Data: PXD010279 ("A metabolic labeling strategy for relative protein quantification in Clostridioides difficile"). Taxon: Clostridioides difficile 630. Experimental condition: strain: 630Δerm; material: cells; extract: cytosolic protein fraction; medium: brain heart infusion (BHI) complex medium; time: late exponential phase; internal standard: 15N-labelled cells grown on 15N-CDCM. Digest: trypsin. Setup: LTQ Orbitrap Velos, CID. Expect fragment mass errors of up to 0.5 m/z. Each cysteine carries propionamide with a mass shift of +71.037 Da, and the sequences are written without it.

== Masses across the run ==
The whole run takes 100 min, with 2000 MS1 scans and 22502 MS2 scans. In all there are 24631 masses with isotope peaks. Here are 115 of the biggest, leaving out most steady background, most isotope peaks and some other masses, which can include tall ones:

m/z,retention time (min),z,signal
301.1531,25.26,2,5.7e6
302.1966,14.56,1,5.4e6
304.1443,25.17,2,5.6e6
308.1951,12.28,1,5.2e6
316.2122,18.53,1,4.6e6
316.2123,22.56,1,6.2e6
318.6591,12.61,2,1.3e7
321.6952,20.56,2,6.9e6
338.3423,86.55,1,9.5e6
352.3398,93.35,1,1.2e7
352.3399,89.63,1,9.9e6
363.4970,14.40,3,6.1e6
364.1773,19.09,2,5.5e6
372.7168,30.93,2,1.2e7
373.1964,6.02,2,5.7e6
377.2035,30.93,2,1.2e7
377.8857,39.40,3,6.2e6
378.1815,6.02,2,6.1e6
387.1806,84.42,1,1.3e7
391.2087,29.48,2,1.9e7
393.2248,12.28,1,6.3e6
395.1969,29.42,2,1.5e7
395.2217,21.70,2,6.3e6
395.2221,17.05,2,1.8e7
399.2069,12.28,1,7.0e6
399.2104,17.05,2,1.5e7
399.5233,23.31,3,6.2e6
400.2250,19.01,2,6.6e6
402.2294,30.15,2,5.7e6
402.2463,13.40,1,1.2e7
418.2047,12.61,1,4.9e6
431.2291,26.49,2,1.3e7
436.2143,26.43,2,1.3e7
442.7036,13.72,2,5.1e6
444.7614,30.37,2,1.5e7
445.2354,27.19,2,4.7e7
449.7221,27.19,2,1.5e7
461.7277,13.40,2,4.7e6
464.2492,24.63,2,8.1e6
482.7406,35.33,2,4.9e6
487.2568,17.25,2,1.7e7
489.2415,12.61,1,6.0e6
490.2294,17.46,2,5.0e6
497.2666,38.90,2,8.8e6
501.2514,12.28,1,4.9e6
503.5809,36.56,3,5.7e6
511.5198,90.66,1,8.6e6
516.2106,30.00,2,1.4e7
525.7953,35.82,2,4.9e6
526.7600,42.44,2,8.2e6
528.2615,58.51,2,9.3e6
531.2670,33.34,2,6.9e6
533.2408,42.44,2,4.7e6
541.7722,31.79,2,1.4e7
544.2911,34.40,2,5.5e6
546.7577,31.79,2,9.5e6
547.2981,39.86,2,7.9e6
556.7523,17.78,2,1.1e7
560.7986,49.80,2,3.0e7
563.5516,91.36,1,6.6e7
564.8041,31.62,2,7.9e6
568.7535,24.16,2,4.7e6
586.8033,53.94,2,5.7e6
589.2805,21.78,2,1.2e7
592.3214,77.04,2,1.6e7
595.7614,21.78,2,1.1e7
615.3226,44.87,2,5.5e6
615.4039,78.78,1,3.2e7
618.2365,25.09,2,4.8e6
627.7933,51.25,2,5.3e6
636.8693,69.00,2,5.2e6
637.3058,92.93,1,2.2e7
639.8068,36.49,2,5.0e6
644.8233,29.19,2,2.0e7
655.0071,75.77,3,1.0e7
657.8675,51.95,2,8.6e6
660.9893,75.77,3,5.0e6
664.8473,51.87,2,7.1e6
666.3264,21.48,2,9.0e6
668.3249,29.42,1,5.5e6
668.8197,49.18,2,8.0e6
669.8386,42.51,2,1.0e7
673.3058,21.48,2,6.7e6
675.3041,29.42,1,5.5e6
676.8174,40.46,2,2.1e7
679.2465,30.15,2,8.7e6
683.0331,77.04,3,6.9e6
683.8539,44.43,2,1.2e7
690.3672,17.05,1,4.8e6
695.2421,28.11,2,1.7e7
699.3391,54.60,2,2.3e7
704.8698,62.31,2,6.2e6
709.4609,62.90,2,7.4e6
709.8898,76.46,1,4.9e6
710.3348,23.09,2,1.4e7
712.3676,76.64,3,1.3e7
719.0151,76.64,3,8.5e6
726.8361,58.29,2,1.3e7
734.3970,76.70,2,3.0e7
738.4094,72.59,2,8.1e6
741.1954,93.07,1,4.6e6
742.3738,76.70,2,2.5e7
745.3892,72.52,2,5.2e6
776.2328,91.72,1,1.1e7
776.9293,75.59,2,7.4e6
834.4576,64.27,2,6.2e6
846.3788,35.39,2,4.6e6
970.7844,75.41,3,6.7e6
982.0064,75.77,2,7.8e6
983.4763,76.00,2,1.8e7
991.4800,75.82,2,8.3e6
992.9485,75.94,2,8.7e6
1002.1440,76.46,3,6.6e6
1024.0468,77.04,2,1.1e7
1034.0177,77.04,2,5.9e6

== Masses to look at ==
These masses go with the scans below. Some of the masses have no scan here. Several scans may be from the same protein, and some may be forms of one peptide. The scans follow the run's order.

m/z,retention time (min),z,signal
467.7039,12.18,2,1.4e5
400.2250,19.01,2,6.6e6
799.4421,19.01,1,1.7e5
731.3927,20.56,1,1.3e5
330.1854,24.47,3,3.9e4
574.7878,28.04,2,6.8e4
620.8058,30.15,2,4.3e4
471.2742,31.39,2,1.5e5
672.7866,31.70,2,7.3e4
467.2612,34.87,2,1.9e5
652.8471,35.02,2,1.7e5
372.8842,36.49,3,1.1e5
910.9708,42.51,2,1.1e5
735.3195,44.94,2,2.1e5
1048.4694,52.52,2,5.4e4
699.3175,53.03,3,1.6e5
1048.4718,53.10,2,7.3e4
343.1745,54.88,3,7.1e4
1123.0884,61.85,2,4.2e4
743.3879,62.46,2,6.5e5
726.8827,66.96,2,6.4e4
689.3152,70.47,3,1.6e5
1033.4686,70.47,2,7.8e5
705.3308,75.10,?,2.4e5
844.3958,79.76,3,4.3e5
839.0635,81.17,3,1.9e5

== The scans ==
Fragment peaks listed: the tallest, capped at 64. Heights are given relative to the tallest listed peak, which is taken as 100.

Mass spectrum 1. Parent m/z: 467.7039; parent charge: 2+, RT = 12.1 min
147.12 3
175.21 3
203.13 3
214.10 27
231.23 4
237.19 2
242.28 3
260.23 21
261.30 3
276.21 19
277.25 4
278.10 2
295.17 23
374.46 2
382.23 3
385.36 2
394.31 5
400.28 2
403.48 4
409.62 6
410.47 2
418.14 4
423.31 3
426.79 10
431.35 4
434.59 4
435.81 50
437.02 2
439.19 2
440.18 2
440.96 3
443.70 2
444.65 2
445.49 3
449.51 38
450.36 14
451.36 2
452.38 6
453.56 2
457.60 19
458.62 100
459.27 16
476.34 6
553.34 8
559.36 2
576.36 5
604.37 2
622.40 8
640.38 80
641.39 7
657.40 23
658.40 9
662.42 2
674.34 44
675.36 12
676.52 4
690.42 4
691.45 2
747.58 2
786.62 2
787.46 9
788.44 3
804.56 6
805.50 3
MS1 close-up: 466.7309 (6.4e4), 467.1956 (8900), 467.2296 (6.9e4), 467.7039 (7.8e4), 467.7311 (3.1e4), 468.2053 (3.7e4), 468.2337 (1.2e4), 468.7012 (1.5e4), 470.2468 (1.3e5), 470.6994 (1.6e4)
Peptide matches:
1. FM[Oxidation]STGTM[Oxidation]K	near certain
Protein: Succinyl-CoA:coenzyme A transferase (cat1, Q185L6)
Peak assignments: 147.12 is y1; 276.21 is y2-H2O; 295.17 is b2; 382.23 is b3; 394.31 is y7²⁺; 452.38 is y4; 453.56 is y4 iso1; 458.62 is precursor-H2O²⁺; 553.34 is y5; 622.40 is y6-H2O; 640.38 is y6; 641.39 is b6; 787.46 is y7; 788.44 is b7

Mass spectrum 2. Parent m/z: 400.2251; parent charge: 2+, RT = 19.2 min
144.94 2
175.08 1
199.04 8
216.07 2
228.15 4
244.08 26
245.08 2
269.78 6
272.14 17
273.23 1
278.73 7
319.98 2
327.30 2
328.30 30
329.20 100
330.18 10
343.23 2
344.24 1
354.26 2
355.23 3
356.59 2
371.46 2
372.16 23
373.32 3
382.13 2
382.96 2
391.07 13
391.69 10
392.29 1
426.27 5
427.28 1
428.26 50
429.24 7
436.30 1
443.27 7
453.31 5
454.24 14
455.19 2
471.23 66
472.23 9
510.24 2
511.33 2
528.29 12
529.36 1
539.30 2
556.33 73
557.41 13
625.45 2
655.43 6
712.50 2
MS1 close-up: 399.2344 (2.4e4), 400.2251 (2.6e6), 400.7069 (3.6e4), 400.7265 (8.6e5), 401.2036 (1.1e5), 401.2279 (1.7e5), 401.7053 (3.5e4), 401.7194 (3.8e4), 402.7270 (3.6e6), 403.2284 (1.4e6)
Peptide matches:
1. SGVQVGPR	near certain
Protein: Formate acetyltransferase (plfB, Q189V5)
Peak assignments: 216.07 is a3; 244.08 is b3; 272.14 is y2; 278.73 is y5²⁺; 328.30 is y6²⁺; 329.20 is y3; 355.23 is b4-NH3; 372.16 is b4; 373.32 is b4 iso1; 391.07 is precursor-H2O²⁺; 428.26 is y4; 429.24 is y4 iso1; 443.27 is a5; 453.31 is b5-H2O; 454.24 is b5-NH3; 455.19 is b5-NH3 iso1; 471.23 is b5; 472.23 is b5 iso1; 510.24 is b6-H2O; 528.29 is b6; 529.36 is b6 iso1; 539.30 is y5-NH3; 556.33 is y5; 557.41 is y5 iso1; 655.43 is y6

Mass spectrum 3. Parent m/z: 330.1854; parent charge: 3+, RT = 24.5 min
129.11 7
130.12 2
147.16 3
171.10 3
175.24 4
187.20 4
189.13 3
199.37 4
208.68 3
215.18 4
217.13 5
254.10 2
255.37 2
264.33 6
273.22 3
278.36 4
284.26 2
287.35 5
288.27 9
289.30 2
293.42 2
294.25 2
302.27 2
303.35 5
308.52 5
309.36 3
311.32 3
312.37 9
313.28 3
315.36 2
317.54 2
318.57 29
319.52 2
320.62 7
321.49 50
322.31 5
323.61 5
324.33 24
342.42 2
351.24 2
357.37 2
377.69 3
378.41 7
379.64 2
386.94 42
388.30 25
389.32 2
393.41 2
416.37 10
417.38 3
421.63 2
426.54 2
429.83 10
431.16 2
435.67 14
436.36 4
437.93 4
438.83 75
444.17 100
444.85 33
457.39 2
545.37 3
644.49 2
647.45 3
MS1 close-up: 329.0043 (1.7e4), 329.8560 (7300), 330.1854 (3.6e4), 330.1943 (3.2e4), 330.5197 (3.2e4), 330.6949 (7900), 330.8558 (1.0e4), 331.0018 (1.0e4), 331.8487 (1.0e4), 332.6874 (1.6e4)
Peptide matches:
1. TDKVEQLR	near certain
Protein: S-adenosylmethionine synthase (metK, Q18CL7)
Peak assignments: 175.24 is y1; 189.13 is a2; 217.13 is b2; 288.27 is y2; 324.33 is precursor-H2O³⁺; 386.94 is y6²⁺; 416.37 is y3; 417.38 is y3 iso1; 435.67 is y7-H2O²⁺ or y7-NH3²⁺; 444.17 is b4 or y7²⁺; 545.37 is y4; 644.49 is y5

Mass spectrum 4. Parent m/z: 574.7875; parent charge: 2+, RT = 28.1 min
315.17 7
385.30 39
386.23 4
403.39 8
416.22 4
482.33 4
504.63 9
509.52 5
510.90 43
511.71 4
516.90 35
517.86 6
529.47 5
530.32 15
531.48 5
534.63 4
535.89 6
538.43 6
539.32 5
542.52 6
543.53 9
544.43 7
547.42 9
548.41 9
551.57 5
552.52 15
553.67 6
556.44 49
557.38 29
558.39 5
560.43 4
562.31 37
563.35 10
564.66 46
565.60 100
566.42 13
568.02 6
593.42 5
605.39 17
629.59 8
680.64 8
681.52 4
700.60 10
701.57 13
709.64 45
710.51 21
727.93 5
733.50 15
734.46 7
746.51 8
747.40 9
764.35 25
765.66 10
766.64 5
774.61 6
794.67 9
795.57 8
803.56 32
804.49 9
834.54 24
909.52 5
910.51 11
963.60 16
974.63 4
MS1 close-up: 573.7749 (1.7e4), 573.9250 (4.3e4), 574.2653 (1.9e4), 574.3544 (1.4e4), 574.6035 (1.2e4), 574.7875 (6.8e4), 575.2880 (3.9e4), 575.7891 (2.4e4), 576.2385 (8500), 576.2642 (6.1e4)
Peptide matches:
1. NAETQGYPIR	near certain
Protein: Ferredoxin/flavodoxin oxidoreductase,beta subunit (CD630_01170, Q18CK7)
Peak assignments: 315.17 is b3; 385.30 is y3; 386.23 is y3 iso1; 416.22 is b4; 482.33 is y8²⁺; 530.32 is y4-H2O; 531.48 is y4-H2O iso1; 548.41 is y4; 565.60 is precursor-H2O²⁺; 605.39 is y5; 733.50 is y6; 734.46 is y6 iso1; 747.40 is b7-NH3; 764.35 is b7; 834.54 is y7; 963.60 is y8; 974.63 is b9

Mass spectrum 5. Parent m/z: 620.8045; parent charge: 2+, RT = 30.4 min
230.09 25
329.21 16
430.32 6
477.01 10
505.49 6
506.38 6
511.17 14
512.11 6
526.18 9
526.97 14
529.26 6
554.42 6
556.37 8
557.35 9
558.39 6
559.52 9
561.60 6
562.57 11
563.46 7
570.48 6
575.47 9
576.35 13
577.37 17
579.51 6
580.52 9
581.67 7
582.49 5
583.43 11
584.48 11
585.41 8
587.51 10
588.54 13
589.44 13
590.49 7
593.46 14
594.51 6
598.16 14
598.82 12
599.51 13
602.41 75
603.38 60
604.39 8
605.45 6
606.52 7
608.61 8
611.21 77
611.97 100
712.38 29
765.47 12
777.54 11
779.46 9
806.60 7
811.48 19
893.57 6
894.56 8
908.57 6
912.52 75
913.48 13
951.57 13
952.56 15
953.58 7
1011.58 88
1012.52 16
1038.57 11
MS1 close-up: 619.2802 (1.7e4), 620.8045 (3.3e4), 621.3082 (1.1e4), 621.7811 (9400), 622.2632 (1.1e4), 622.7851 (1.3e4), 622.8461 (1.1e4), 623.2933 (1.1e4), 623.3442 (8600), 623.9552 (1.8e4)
Peptide matches:
1. TQVTVEYEGSK	near certain
Protein: S-adenosylmethionine synthase (metK, Q18CL7)
Peak assignments: 230.09 is b2; 329.21 is b3; 430.32 is b4; 506.38 is y9²⁺; 529.26 is b5; 570.48 is y10²⁺; 583.43 is y5; 611.97 is precursor-H2O²⁺; 712.38 is y6; 811.48 is y7; 912.52 is y8; 913.48 is y8 iso1; 1011.58 is y9; 1012.52 is y9 iso1

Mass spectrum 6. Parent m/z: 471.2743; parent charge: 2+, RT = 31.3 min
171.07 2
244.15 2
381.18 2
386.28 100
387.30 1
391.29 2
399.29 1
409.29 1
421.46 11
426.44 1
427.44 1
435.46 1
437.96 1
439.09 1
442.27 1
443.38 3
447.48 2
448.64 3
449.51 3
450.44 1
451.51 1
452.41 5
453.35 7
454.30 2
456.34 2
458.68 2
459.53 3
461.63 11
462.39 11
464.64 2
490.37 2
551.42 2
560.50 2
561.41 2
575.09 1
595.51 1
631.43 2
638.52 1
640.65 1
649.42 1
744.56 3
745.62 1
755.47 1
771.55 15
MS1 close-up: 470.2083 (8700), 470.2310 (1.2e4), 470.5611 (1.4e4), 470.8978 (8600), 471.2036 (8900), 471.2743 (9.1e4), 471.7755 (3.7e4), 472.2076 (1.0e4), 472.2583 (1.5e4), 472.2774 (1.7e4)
Peptide matches:
1. AVPLAVSER	near certain
Protein: Succinyl-CoA:coenzyme A transferase (cat1, Q185L6)
Peak assignments: 386.28 is y7²⁺; 452.41 is b5; 771.55 is y7

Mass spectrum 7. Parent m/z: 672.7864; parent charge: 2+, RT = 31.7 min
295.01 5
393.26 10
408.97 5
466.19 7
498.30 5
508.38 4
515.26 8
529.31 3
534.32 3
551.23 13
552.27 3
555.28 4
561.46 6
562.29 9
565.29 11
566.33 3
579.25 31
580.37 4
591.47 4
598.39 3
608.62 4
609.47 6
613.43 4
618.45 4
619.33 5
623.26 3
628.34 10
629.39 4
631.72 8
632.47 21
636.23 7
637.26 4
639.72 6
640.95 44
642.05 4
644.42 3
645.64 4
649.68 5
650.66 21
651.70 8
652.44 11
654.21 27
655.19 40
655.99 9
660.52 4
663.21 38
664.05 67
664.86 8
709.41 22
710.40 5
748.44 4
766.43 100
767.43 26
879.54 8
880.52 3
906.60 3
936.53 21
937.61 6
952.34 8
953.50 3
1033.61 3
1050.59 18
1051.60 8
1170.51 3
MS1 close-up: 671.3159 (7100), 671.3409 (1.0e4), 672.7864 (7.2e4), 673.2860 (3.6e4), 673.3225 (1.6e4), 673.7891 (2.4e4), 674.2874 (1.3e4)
Peptide matches:
1. M[Oxidation]M[Oxidation]NGIGGSGDFAR	near certain
Protein: Succinyl-CoA:coenzyme A transferase (cat1, Q185L6)
Peak assignments: 295.01 is b2; 393.26 is y3; 466.19 is b4; 508.38 is y4; 551.23 is a5; 562.29 is b5-NH3; 565.29 is y5; 566.33 is y5 iso1; 579.25 is b5; 580.37 is b5 iso1; 619.33 is b6-NH3; 636.23 is b6; 652.44 is y6; 664.05 is precursor-H2O²⁺; 709.41 is y7; 710.40 is y7 iso1; 748.44 is y8-H2O; 766.43 is y8; 767.43 is y8 iso1; 879.54 is y9; 880.52 is y9 iso1; 936.53 is y10; 937.61 is y10 iso1; 952.34 is b10; 953.50 is b10 iso1; 1033.61 is y11-NH3; 1050.59 is y11; 1051.60 is y11 iso1; 1170.51 is b12

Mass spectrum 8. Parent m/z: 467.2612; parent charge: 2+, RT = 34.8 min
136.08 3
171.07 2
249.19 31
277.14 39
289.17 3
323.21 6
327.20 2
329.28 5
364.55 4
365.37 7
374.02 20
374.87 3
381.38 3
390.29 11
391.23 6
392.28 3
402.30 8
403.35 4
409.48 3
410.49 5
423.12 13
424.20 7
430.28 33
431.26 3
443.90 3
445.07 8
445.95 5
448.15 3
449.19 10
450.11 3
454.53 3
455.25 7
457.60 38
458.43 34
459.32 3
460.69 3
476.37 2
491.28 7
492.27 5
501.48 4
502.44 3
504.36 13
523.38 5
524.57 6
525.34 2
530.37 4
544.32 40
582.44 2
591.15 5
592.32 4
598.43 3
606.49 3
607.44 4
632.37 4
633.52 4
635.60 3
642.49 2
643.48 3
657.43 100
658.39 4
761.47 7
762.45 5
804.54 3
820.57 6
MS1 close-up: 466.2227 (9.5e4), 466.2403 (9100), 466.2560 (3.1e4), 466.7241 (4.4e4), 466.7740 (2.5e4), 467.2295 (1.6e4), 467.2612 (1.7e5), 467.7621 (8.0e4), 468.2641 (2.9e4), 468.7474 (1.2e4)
Peptide matches:
1. IYINPTGR	near certain
Protein: S-adenosylmethionine synthase (metK, Q18CL7)
Peak assignments: 136.08 is imm. Y; 249.19 is a2; 277.14 is b2; 390.29 is b3; 430.28 is y4; 431.26 is y4 iso1; 476.37 is a4; 504.36 is b4; 544.32 is y5; 657.43 is y6; 658.39 is y6 iso1; 820.57 is y7

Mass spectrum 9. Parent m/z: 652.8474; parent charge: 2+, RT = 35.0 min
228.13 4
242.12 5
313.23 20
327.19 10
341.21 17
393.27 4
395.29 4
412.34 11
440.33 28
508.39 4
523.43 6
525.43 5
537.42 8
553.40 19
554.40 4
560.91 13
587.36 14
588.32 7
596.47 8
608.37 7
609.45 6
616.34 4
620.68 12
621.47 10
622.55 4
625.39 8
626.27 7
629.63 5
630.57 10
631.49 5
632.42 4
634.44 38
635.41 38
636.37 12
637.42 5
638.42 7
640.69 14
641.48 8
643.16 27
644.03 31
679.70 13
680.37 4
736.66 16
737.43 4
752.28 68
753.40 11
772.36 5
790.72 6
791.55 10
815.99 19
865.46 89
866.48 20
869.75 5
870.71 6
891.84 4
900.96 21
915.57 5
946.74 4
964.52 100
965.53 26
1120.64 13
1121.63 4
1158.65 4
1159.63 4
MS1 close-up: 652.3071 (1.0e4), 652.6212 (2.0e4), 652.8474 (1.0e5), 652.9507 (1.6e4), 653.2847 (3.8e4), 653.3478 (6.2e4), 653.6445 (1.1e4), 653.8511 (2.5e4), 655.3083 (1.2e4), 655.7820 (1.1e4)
Peptide matches:
1. IAGVVITNM[Oxidation]QDK	near certain
Protein: Succinyl-CoA:coenzyme A transferase (cat1, Q185L6)
Peak assignments: 242.12 is b3; 313.23 is a4; 341.21 is b4; 412.34 is a5; 440.33 is b5; 525.43 is a6; 537.42 is y4; 553.40 is b6; 554.40 is b6 iso1; 560.91 is y10²⁺; 587.36 is y11-H2O²⁺; 596.47 is y11²⁺; 644.03 is precursor-H2O²⁺; 752.28 is y6; 753.40 is y6 iso1; 865.46 is y7; 866.48 is y7 iso1; 915.57 is b9; 964.52 is y8; 965.53 is y8 iso1; 1120.64 is y10; 1121.63 is y10 iso1; 1158.65 is b11; 1159.63 is b11 iso1

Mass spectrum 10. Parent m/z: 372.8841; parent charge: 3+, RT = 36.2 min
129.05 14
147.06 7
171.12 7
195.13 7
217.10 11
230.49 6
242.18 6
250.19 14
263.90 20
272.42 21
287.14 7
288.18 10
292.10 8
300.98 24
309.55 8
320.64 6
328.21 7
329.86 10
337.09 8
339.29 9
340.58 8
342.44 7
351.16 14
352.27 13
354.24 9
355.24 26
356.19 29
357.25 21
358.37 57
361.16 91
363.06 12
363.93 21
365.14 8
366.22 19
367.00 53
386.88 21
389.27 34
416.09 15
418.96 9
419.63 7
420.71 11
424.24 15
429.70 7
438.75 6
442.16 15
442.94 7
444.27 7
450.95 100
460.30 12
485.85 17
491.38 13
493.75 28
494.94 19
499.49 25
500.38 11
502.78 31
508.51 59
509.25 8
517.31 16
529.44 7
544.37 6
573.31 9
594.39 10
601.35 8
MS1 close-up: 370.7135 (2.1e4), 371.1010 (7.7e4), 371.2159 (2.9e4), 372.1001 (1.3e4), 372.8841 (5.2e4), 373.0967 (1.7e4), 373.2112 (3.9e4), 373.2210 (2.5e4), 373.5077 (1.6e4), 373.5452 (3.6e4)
Compared with scan 3, this peptide measures about 128.10 Da heavier. Recurring here: that scan's b2. Shifted by that mass, divided by the ion's charge: that scan's y3 to 544.37 (y4 here), y6²⁺ to 450.95 (y7²⁺ here).
Peptide matches:
1. TDKVEQLRK	near certain
Protein: S-adenosylmethionine synthase (metK, Q18CL7)
Peak assignments: 129.05 is y1-H2O; 147.06 is y1; 217.10 is b2; 287.14 is b5²⁺; 351.16 is b6²⁺; 367.00 is precursor-H2O³⁺; 386.88 is y6²⁺; 444.27 is b4; 450.95 is y7²⁺; 485.85 is b8²⁺; 508.51 is y8²⁺; 544.37 is y4; 573.31 is b5

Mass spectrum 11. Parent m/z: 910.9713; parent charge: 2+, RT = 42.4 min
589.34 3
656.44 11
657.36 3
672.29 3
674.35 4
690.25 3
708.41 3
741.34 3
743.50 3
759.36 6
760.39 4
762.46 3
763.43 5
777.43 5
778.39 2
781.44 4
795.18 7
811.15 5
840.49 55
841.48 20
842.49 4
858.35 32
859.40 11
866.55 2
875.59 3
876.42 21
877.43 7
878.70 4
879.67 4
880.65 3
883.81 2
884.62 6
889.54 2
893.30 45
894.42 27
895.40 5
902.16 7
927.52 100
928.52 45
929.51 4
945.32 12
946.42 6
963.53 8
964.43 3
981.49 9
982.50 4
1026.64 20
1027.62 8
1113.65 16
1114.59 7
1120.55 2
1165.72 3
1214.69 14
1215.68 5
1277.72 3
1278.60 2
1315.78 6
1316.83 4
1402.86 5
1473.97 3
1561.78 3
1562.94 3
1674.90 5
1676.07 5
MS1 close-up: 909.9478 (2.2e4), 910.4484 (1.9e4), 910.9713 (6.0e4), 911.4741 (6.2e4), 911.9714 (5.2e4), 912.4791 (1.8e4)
Peptide matches:
1. VTM[Oxidation]ASTTSVSPSPEGLIK	near certain
Protein: Succinyl-CoA:coenzyme A transferase (cat1, Q185L6)
Peak assignments: 589.34 is b6-H2O; 656.44 is y6; 657.36 is y6 iso1; 690.25 is b7-H2O; 708.41 is b7; 743.50 is y7; 777.43 is b8-H2O; 840.49 is y8; 841.48 is y8 iso1; 876.42 is b9-H2O; 877.43 is b9-H2O iso1; 902.16 is precursor-H2O²⁺; 927.52 is y9; 928.52 is y9 iso1; 963.53 is b10-H2O; 964.43 is b10-H2O iso1; 981.49 is b10; 982.50 is b10 iso1; 1026.64 is y10; 1027.62 is y10 iso1; 1113.65 is y11; 1114.59 is y11 iso1; 1214.69 is y12; 1215.68 is y12 iso1; 1315.78 is y13; 1316.83 is y13 iso1; 1402.86 is y14; 1561.78 is b16; 1562.94 is b16 iso1; 1674.90 is b17; 1676.07 is b17 iso1

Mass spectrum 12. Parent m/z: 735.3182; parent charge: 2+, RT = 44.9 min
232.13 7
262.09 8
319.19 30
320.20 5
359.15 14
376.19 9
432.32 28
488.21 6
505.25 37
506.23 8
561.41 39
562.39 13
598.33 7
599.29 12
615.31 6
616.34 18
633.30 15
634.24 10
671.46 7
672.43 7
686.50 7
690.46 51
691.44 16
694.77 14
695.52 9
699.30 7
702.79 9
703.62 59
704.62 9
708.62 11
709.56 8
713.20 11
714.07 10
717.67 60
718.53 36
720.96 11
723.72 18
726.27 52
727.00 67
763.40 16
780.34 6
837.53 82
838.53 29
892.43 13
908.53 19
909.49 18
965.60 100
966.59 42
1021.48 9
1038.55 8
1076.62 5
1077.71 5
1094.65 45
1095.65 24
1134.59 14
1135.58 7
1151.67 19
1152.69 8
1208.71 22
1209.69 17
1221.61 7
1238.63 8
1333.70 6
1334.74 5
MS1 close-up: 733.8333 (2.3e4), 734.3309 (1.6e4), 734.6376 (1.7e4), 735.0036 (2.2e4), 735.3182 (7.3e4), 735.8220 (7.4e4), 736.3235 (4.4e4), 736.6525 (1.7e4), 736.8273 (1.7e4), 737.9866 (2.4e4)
Peptide matches:
1. M[Oxidation]NNEGAFEELSGR	near certain
Protein: Succinyl-CoA:coenzyme A transferase (cat1, Q185L6)
Peak assignments: 232.13 is y2; 262.09 is b2; 319.19 is y3; 359.15 is b3-NH3; 376.19 is b3; 432.32 is y4; 488.21 is b4-NH3; 505.25 is b4; 506.23 is b4 iso1; 561.41 is y5; 615.31 is b6-H2O; 616.34 is b6-NH3; 633.30 is b6; 690.46 is y6; 691.44 is y6 iso1; 726.27 is precursor-H2O²⁺; 763.40 is b7-NH3; 780.34 is b7; 837.53 is y7; 838.53 is y7 iso1; 892.43 is b8-NH3; 908.53 is y8; 909.49 is b8; 965.60 is y9; 966.59 is y9 iso1; 1021.48 is b9-NH3; 1038.55 is b9; 1076.62 is y10-H2O; 1094.65 is y10; 1095.65 is y10 iso1; 1134.59 is b10-NH3; 1135.58 is b10-NH3 iso1; 1151.67 is b10; 1152.69 is b10 iso1; 1208.71 is y11; 1209.69 is y11 iso1; 1221.61 is b11-NH3; 1238.63 is b11

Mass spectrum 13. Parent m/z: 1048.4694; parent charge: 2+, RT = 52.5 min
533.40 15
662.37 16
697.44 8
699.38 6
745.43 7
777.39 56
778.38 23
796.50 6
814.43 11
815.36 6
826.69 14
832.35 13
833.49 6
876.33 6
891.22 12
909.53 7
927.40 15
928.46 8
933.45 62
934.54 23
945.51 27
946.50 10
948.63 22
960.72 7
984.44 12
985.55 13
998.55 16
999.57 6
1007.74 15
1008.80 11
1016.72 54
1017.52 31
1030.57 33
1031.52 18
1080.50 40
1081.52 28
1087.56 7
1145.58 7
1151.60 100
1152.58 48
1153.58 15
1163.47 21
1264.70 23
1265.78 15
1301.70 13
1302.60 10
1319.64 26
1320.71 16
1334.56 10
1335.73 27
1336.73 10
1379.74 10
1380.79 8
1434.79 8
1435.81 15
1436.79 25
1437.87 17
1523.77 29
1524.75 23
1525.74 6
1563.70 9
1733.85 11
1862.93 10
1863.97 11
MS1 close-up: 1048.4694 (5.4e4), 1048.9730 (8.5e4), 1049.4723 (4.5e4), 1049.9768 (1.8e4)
Peptide matches:
1. SIDEQSGDIAM[Oxidation]GVDEGLESK	near certain
Protein: S-adenosylmethionine synthase (metK, Q18CL7)
Peak assignments: 533.40 is y5; 662.37 is y6; 699.38 is b7-H2O; 777.39 is y7; 778.38 is y7 iso1; 814.43 is b8-H2O; 826.69 is y16²⁺; 832.35 is b8; 833.49 is b8 iso1; 876.33 is y8; 891.22 is y17²⁺; 927.40 is b9-H2O; 933.45 is y9; 934.54 is y9 iso1; 945.51 is b9; 946.50 is b9 iso1; 948.63 is y18²⁺; 998.55 is b10-H2O; 1080.50 is y10; 1081.52 is y10 iso1; 1145.58 is b11-H2O; 1151.60 is y11; 1152.58 is y11 iso1; 1163.47 is b11; 1264.70 is y12; 1265.78 is y12 iso1; 1301.70 is b13-H2O; 1319.64 is b13; 1320.71 is b13 iso1; 1379.74 is y13; 1380.79 is y13 iso1; 1434.79 is b14; 1436.79 is y14; 1437.87 is y14 iso1; 1523.77 is y15; 1524.75 is y15 iso1; 1563.70 is b15; 1733.85 is b17; 1862.93 is b18; 1863.97 is b18 iso1

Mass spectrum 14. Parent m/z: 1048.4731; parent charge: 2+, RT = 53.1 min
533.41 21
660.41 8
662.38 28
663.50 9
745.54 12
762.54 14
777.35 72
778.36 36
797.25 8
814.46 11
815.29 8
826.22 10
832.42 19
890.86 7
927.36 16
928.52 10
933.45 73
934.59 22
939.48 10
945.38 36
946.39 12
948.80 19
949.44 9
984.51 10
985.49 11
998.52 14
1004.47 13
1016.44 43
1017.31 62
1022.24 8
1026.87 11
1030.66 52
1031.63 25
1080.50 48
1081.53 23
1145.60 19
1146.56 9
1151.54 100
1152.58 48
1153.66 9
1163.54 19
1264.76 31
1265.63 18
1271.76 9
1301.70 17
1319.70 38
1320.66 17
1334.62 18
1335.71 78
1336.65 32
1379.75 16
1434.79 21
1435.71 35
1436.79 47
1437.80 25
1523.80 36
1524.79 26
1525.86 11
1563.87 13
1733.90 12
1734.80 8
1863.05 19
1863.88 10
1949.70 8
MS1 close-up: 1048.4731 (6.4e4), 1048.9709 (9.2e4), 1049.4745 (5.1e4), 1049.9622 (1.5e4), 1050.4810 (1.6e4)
Same precursor as scan 13. Shared peaks include scan 13's y10, y11, y12, y13, y14, y15, y17²⁺ and y18²⁺.
Peptide matches:
1. SIDEQSGDIAM[Oxidation]GVDEGLESK	near certain
Protein: S-adenosylmethionine synthase (metK, Q18CL7)
Peak assignments: 533.41 is y5; 660.41 is b6; 662.38 is y6; 663.50 is y6 iso1; 762.54 is y15²⁺; 777.35 is y7; 778.36 is y7 iso1; 814.46 is b8-H2O; 832.42 is b8; 890.86 is y17²⁺; 927.36 is b9-H2O; 933.45 is y9; 934.59 is y9 iso1; 945.38 is b9; 946.39 is b9 iso1; 948.80 is y18²⁺; 998.52 is b10-H2O; 1016.44 is b10; 1080.50 is y10; 1081.53 is y10 iso1; 1145.60 is b11-H2O; 1151.54 is y11; 1152.58 is y11 iso1; 1163.54 is b11; 1264.76 is y12; 1265.63 is y12 iso1; 1301.70 is b13-H2O; 1319.70 is b13; 1320.66 is b13 iso1; 1379.75 is y13; 1434.79 is b14; 1436.79 is y14; 1437.80 is y14 iso1; 1523.80 is y15; 1524.79 is y15 iso1; 1563.87 is b15; 1733.90 is b17; 1734.80 is b17 iso1; 1863.05 is b18; 1863.88 is b18 iso1; 1949.70 is b19

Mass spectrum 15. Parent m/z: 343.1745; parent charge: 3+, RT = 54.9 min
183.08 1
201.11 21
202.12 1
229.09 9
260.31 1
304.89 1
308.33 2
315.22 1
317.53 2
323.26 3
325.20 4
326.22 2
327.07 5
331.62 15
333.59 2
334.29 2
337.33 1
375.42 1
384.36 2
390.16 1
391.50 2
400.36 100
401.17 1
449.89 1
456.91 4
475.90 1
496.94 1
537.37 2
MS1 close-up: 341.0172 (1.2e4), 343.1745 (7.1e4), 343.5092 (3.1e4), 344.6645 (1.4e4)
Peptide matches:
1. DIDFFKDK	likely
Protein: Succinyl-CoA:coenzyme A transferase (cat1, Q185L6), if the peptide is right
Peak assignments: 201.11 is a2; 229.09 is b2; 400.36 is y6²⁺; 456.91 is y7²⁺

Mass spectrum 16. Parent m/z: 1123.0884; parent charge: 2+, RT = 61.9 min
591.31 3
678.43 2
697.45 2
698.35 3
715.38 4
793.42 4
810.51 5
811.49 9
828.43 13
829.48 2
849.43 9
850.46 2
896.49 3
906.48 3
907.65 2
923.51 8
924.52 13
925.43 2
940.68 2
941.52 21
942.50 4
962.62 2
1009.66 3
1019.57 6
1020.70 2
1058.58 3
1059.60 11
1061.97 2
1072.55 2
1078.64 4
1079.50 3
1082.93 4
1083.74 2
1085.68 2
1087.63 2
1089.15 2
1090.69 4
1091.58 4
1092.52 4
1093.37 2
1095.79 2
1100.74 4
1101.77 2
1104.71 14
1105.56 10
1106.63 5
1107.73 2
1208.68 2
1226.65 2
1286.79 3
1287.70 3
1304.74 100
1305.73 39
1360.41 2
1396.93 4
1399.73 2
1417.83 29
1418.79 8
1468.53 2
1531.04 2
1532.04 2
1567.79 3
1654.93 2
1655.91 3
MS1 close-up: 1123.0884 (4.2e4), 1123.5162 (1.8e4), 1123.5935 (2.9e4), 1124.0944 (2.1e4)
Peptide matches:
1. AITEEGNIIPTSGIGNSPSFIK	very likely
Protein: Succinyl-CoA:coenzyme A transferase (cat1, Q185L6)
Peak assignments: 591.31 is y5; 678.43 is y6; 698.35 is b7-NH3; 715.38 is b7; 810.51 is b8-H2O; 811.49 is b8-NH3; 828.43 is b8; 829.48 is b8 iso1; 849.43 is y8; 850.46 is y8 iso1; 923.51 is b9-H2O; 924.52 is b9-NH3; 925.43 is b9-NH3 iso1; 941.52 is b9; 942.50 is b9 iso1; 962.62 is y9; 1019.57 is y10; 1078.64 is y21-H2O²⁺; 1087.63 is y21²⁺; 1208.68 is b12-H2O; 1226.65 is b12; 1286.79 is y13-H2O; 1287.70 is y13-NH3; 1304.74 is y13; 1305.73 is y13 iso1; 1399.73 is y14-H2O; 1417.83 is y14; 1418.79 is y14 iso1; 1531.04 is y15; 1532.04 is y15 iso1; 1567.79 is b16; 1654.93 is b17; 1655.91 is b17 iso1

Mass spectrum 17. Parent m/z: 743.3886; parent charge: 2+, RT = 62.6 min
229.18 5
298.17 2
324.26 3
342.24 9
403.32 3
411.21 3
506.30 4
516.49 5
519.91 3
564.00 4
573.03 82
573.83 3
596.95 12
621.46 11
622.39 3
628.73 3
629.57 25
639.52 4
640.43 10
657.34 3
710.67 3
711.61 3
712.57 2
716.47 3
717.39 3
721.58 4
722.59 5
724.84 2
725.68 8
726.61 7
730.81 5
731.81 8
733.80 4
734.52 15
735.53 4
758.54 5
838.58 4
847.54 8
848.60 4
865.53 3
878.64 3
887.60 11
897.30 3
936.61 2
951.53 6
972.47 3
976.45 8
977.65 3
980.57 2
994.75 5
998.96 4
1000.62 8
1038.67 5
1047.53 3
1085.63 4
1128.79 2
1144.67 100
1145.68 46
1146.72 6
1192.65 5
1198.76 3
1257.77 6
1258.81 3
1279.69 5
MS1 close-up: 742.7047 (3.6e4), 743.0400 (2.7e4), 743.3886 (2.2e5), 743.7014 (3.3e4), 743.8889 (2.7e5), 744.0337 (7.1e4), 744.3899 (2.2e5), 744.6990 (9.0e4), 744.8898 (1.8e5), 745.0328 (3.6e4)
Peptide matches:
1. EVIPAELLDEETK	near certain
Protein: S-adenosylmethionine synthase (metK, Q18CL7)
Peak assignments: 229.18 is b2; 324.26 is b3-H2O; 342.24 is b3; 506.30 is y4; 573.03 is y10²⁺; 621.46 is y5 or b6-H2O; 629.57 is y11²⁺; 639.52 is b6; 716.47 is y6-H2O; 717.39 is y6-NH3; 847.54 is y7; 848.60 is y7 iso1; 865.53 is b8; 976.45 is y8; 980.57 is b9; 1047.53 is y9; 1144.67 is y10; 1145.68 is y10 iso1; 1257.77 is y11; 1258.81 is y11 iso1

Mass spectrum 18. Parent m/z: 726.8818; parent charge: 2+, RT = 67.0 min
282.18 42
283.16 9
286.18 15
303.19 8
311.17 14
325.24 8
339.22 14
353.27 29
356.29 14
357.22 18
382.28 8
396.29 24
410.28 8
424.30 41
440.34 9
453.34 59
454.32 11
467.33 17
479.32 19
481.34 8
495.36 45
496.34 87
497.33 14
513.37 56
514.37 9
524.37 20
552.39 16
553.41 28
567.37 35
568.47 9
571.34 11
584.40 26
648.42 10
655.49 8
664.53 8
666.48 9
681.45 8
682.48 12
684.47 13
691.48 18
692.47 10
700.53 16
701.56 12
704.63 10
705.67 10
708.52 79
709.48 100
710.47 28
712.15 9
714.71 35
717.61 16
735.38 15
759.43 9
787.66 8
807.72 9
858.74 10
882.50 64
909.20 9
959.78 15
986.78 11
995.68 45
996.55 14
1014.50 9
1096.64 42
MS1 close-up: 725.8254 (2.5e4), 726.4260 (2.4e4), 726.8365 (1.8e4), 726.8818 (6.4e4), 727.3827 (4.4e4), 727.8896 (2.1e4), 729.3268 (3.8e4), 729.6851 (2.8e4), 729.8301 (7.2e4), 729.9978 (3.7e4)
Peptide matches:
1. N[Deamidated]GAITIFSTESIAK	likely
Protein: Succinyl-CoA:coenzyme A transferase (cat1, Q185L6), if the peptide is right
Peak assignments: 339.22 is b4-H2O; 357.22 is b4; 440.34 is b5-H2O; 553.41 is b6-H2O; 571.34 is b6; 648.42 is y6; 735.38 is y7; 787.66 is b8-H2O; 882.50 is y8; 995.68 is y9; 996.55 is y9 iso1; 1096.64 is y10

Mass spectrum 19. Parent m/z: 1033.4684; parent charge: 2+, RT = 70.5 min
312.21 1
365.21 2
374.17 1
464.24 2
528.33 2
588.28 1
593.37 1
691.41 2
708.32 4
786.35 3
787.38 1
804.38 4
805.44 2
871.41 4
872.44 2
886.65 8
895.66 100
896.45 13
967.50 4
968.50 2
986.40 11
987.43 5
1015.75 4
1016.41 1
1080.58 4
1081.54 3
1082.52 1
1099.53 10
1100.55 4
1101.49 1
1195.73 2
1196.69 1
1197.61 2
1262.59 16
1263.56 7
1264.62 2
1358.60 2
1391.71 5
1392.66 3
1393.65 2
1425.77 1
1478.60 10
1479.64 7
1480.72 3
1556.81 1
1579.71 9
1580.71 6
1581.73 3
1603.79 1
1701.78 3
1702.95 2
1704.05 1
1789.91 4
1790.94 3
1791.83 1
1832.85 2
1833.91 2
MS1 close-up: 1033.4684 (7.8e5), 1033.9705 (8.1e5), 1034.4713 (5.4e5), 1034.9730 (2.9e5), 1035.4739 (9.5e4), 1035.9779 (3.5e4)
Peptide matches:
1. FEPITSEYLDYDEVMSK	near certain
Protein: Formate acetyltransferase (plfB, Q189V5)
Peak assignments: 365.21 is y3; 374.17 is b3; 464.24 is y4; 593.37 is y5; 708.32 is y6; 786.35 is b7-H2O; 787.38 is b7-H2O iso1; 804.38 is b7; 805.44 is b7 iso1; 871.41 is y7; 872.44 is y7 iso1; 886.65 is y15-H2O²⁺; 895.66 is y15²⁺; 967.50 is b8; 986.40 is y8; 987.43 is y8 iso1; 1080.58 is b9; 1099.53 is y9; 1100.55 is y9 iso1; 1195.73 is b10; 1196.69 is b10 iso1; 1262.59 is y10; 1263.56 is y10 iso1; 1358.60 is b11; 1391.71 is y11; 1392.66 is y11 iso1; 1478.60 is y12; 1479.64 is y12 iso1; 1579.71 is y13; 1580.71 is y13 iso1; 1701.78 is b14; 1702.95 is b14 iso1; 1789.91 is y15; 1790.94 is y15 iso1; 1832.85 is b15; 1833.91 is b15 iso1

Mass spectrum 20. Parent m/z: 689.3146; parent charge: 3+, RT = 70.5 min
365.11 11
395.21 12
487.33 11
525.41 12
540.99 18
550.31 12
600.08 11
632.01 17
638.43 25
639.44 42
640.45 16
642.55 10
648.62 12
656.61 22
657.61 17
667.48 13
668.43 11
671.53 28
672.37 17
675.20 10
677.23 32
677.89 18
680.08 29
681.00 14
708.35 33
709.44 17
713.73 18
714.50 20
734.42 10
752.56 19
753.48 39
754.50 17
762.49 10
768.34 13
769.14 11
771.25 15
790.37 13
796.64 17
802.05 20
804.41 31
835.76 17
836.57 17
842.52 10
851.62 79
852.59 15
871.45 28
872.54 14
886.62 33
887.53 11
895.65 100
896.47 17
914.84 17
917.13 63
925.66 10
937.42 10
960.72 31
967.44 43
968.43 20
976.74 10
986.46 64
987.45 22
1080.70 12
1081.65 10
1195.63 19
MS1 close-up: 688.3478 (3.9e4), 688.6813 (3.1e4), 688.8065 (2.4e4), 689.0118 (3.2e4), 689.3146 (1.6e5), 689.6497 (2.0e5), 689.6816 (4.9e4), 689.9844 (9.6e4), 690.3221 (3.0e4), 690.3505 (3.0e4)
The same neutral mass as scan 19, at another charge and at about the same time. The peaks in common include that scan's b7, b8, b10, y3, y6, y7, y8 and y15²⁺.
Peptide matches:
1. FEPITSEYLDYDEVMSK	near certain
Protein: Formate acetyltransferase (plfB, Q189V5)
Peak assignments: 365.11 is y3; 487.33 is b4; 540.99 is b9²⁺; 550.31 is y9²⁺; 632.01 is y10²⁺; 680.08 is b11²⁺; 708.35 is y6; 709.44 is y6 iso1; 790.37 is y13²⁺; 802.05 is b13²⁺; 804.41 is b7; 842.52 is b14-H2O²⁺; 851.62 is b14²⁺; 871.45 is y7; 872.54 is y7 iso1; 886.62 is y15-H2O²⁺; 895.65 is y15²⁺; 917.13 is b15²⁺; 960.72 is b16²⁺; 967.44 is b8; 968.43 is b8 iso1; 986.46 is y8; 987.45 is y8 iso1; 1195.63 is b10

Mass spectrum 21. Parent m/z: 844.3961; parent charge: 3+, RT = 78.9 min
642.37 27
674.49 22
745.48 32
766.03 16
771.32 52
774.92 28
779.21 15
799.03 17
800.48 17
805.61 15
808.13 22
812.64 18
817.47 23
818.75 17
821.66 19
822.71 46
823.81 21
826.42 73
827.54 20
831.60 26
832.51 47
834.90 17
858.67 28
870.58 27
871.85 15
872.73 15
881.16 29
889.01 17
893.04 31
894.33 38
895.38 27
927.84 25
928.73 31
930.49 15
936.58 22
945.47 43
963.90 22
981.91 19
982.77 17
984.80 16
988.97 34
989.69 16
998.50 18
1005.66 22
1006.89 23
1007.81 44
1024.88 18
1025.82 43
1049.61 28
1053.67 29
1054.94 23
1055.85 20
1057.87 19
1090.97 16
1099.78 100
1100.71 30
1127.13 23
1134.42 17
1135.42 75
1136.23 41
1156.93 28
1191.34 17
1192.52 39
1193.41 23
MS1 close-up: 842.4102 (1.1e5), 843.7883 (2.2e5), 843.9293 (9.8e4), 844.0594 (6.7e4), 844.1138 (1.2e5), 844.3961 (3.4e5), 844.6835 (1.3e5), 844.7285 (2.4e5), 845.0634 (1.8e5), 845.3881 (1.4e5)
Peptide matches:
1. YGNNDDRVDSIAVELVESFM[Oxidation]NK	near certain
Protein: Formate acetyltransferase (plfB, Q189V5)
Peak assignments: 642.37 is y5; 771.32 is y6; 774.92 is b14²⁺; 831.60 is b15²⁺; 870.58 is y7; 881.16 is b16²⁺; 945.47 is b17²⁺; 984.80 is y17²⁺; 988.97 is b18²⁺; 1049.61 is b9

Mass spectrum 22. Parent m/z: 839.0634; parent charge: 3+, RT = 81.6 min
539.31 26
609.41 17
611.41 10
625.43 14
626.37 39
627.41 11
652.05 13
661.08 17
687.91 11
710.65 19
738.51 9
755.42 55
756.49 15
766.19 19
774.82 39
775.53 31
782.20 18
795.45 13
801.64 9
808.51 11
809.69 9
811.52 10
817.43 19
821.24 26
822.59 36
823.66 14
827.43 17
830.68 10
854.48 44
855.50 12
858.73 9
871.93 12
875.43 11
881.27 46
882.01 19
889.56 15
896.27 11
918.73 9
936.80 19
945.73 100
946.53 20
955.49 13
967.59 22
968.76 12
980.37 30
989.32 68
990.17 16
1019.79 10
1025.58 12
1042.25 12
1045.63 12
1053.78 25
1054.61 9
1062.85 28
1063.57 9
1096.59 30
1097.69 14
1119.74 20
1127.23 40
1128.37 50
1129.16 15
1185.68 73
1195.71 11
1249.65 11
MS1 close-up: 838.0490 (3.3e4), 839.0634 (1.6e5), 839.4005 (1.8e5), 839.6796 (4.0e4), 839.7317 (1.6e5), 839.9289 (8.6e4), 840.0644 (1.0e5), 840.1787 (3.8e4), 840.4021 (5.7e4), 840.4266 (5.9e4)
Compared with scan 21, this peptide measures about 16.00 Da lighter. The peaks in common include that scan's b14²⁺, b16²⁺, b17²⁺ and b18²⁺. Shifted by that mass: that scan's y5 to 626.37, y6 to 755.42, y7 to 854.48.
Peptide matches:
1. YGNNDDRVDSIAVELVESFMNK	near certain
Protein: Formate acetyltransferase (plfB, Q189V5)
Peak assignments: 539.31 is y4; 626.37 is y5; 627.41 is y5 iso1; 661.08 is b12²⁺; 710.65 is b13²⁺; 755.42 is y6; 756.49 is y6 iso1; 774.82 is b14²⁺; 817.43 is b7-H2O; 822.59 is b15-H2O²⁺; 854.48 is y7; 855.50 is y7 iso1; 881.27 is b16²⁺; 945.73 is b17²⁺; 967.59 is y8; 968.76 is y8 iso1; 989.32 is b18²⁺; 1062.85 is b19²⁺; 1096.59 is y9; 1097.69 is y9 iso1; 1128.37 is b20²⁺; 1195.71 is y10; 1249.65 is b11

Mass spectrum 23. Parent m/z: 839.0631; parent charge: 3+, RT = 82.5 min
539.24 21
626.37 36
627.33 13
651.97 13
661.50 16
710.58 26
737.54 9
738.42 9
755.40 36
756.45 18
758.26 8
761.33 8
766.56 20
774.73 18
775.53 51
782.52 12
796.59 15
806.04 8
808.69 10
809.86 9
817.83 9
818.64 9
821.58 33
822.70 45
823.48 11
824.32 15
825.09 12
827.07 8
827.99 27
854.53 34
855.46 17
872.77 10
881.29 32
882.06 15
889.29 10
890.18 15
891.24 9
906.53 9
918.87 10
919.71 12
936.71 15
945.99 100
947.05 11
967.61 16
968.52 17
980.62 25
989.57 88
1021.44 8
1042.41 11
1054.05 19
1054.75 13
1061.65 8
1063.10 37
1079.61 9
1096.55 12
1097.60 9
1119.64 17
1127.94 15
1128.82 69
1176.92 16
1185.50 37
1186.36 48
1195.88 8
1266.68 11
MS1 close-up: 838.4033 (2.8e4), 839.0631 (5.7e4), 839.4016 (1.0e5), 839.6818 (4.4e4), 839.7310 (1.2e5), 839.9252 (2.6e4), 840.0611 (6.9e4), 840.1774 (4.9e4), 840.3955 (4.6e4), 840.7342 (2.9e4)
The same precursor as scan 22. The peaks in common include scan 22's b13²⁺, b16²⁺, y4, y5, y6, y7, y8 and y9.
Peptide matches:
1. YGNNDDRVDSIAVELVESFMNK	near certain
Protein: Formate acetyltransferase (plfB, Q189V5)
Peak assignments: 539.24 is y4; 626.37 is y5; 627.33 is y5 iso1; 710.58 is b13²⁺; 755.40 is y6; 756.45 is y6 iso1; 854.53 is y7; 855.46 is y7 iso1; 881.29 is b16²⁺; 967.61 is y8; 1079.61 is y9-NH3; 1096.55 is y9; 1097.60 is y9 iso1; 1185.50 is b21²⁺; 1266.68 is y11

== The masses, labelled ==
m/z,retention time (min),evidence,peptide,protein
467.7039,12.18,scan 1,FM[Oxidation]STGTM[Oxidation]K,cat1
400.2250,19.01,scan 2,SGVQVGPR,plfB
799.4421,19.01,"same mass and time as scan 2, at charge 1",SGVQVGPR,plfB
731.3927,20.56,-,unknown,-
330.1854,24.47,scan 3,TDKVEQLR,metK
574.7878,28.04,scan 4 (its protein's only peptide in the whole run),NAETQGYPIR,"Ferredoxin/flavodoxin oxidoreductase,beta subunit (Q18CK7) (rests on one peptide)"
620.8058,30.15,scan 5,TQVTVEYEGSK,metK
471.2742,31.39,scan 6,AVPLAVSER,cat1
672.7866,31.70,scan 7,M[Oxidation]M[Oxidation]NGIGGSGDFAR,cat1
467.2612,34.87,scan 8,IYINPTGR,metK
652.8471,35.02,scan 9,IAGVVITNM[Oxidation]QDK,cat1
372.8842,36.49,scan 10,TDKVEQLRK,metK
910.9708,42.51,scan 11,VTM[Oxidation]ASTTSVSPSPEGLIK,cat1
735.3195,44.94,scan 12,M[Oxidation]NNEGAFEELSGR,cat1
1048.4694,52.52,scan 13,SIDEQSGDIAM[Oxidation]GVDEGLESK,metK
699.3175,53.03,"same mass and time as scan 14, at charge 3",SIDEQSGDIAM[Oxidation]GVDEGLESK,metK
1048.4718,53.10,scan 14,SIDEQSGDIAM[Oxidation]GVDEGLESK,metK
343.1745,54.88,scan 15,DIDFFKDK (uncertain),"cat1, if the peptide is right"
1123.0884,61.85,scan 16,AITEEGNIIPTSGIGNSPSFIK,cat1
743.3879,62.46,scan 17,EVIPAELLDEETK,metK
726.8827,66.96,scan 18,N[Deamidated]GAITIFSTESIAK (uncertain),"cat1, if the peptide is right"
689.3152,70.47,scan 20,FEPITSEYLDYDEVMSK,plfB
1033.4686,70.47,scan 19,FEPITSEYLDYDEVMSK,plfB
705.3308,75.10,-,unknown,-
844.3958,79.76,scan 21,YGNNDDRVDSIAVELVESFM[Oxidation]NK,plfB
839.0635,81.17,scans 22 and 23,YGNNDDRVDSIAVELVESFMNK,plfB

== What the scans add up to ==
- Scans 1, 6, 7, 9, 11, 12 and 16: 7 peptides of Succinyl-CoA:coenzyme A transferase (cat1, Q185L6). These scans cover residues 1-13, 52-60, 143-164, 220-231, 312-329, 385-397 and 498-505 of its 514 residues. Scans 15 and 18 may belong here too.
- Scans 2, 19, 20, 21, 22 and 23: 3 peptides of Formate acetyltransferase (plfB, Q189V5). These scans cover residues 442-466 and 554-575 of its 743 residues.
- Scans 3, 5, 8, 10, 13, 14 and 17: 6 peptides of S-adenosylmethionine synthase (metK, Q18CL7). These scans cover residues 95-114, 178-188, 221-241 and 384-392 of its 397 residues.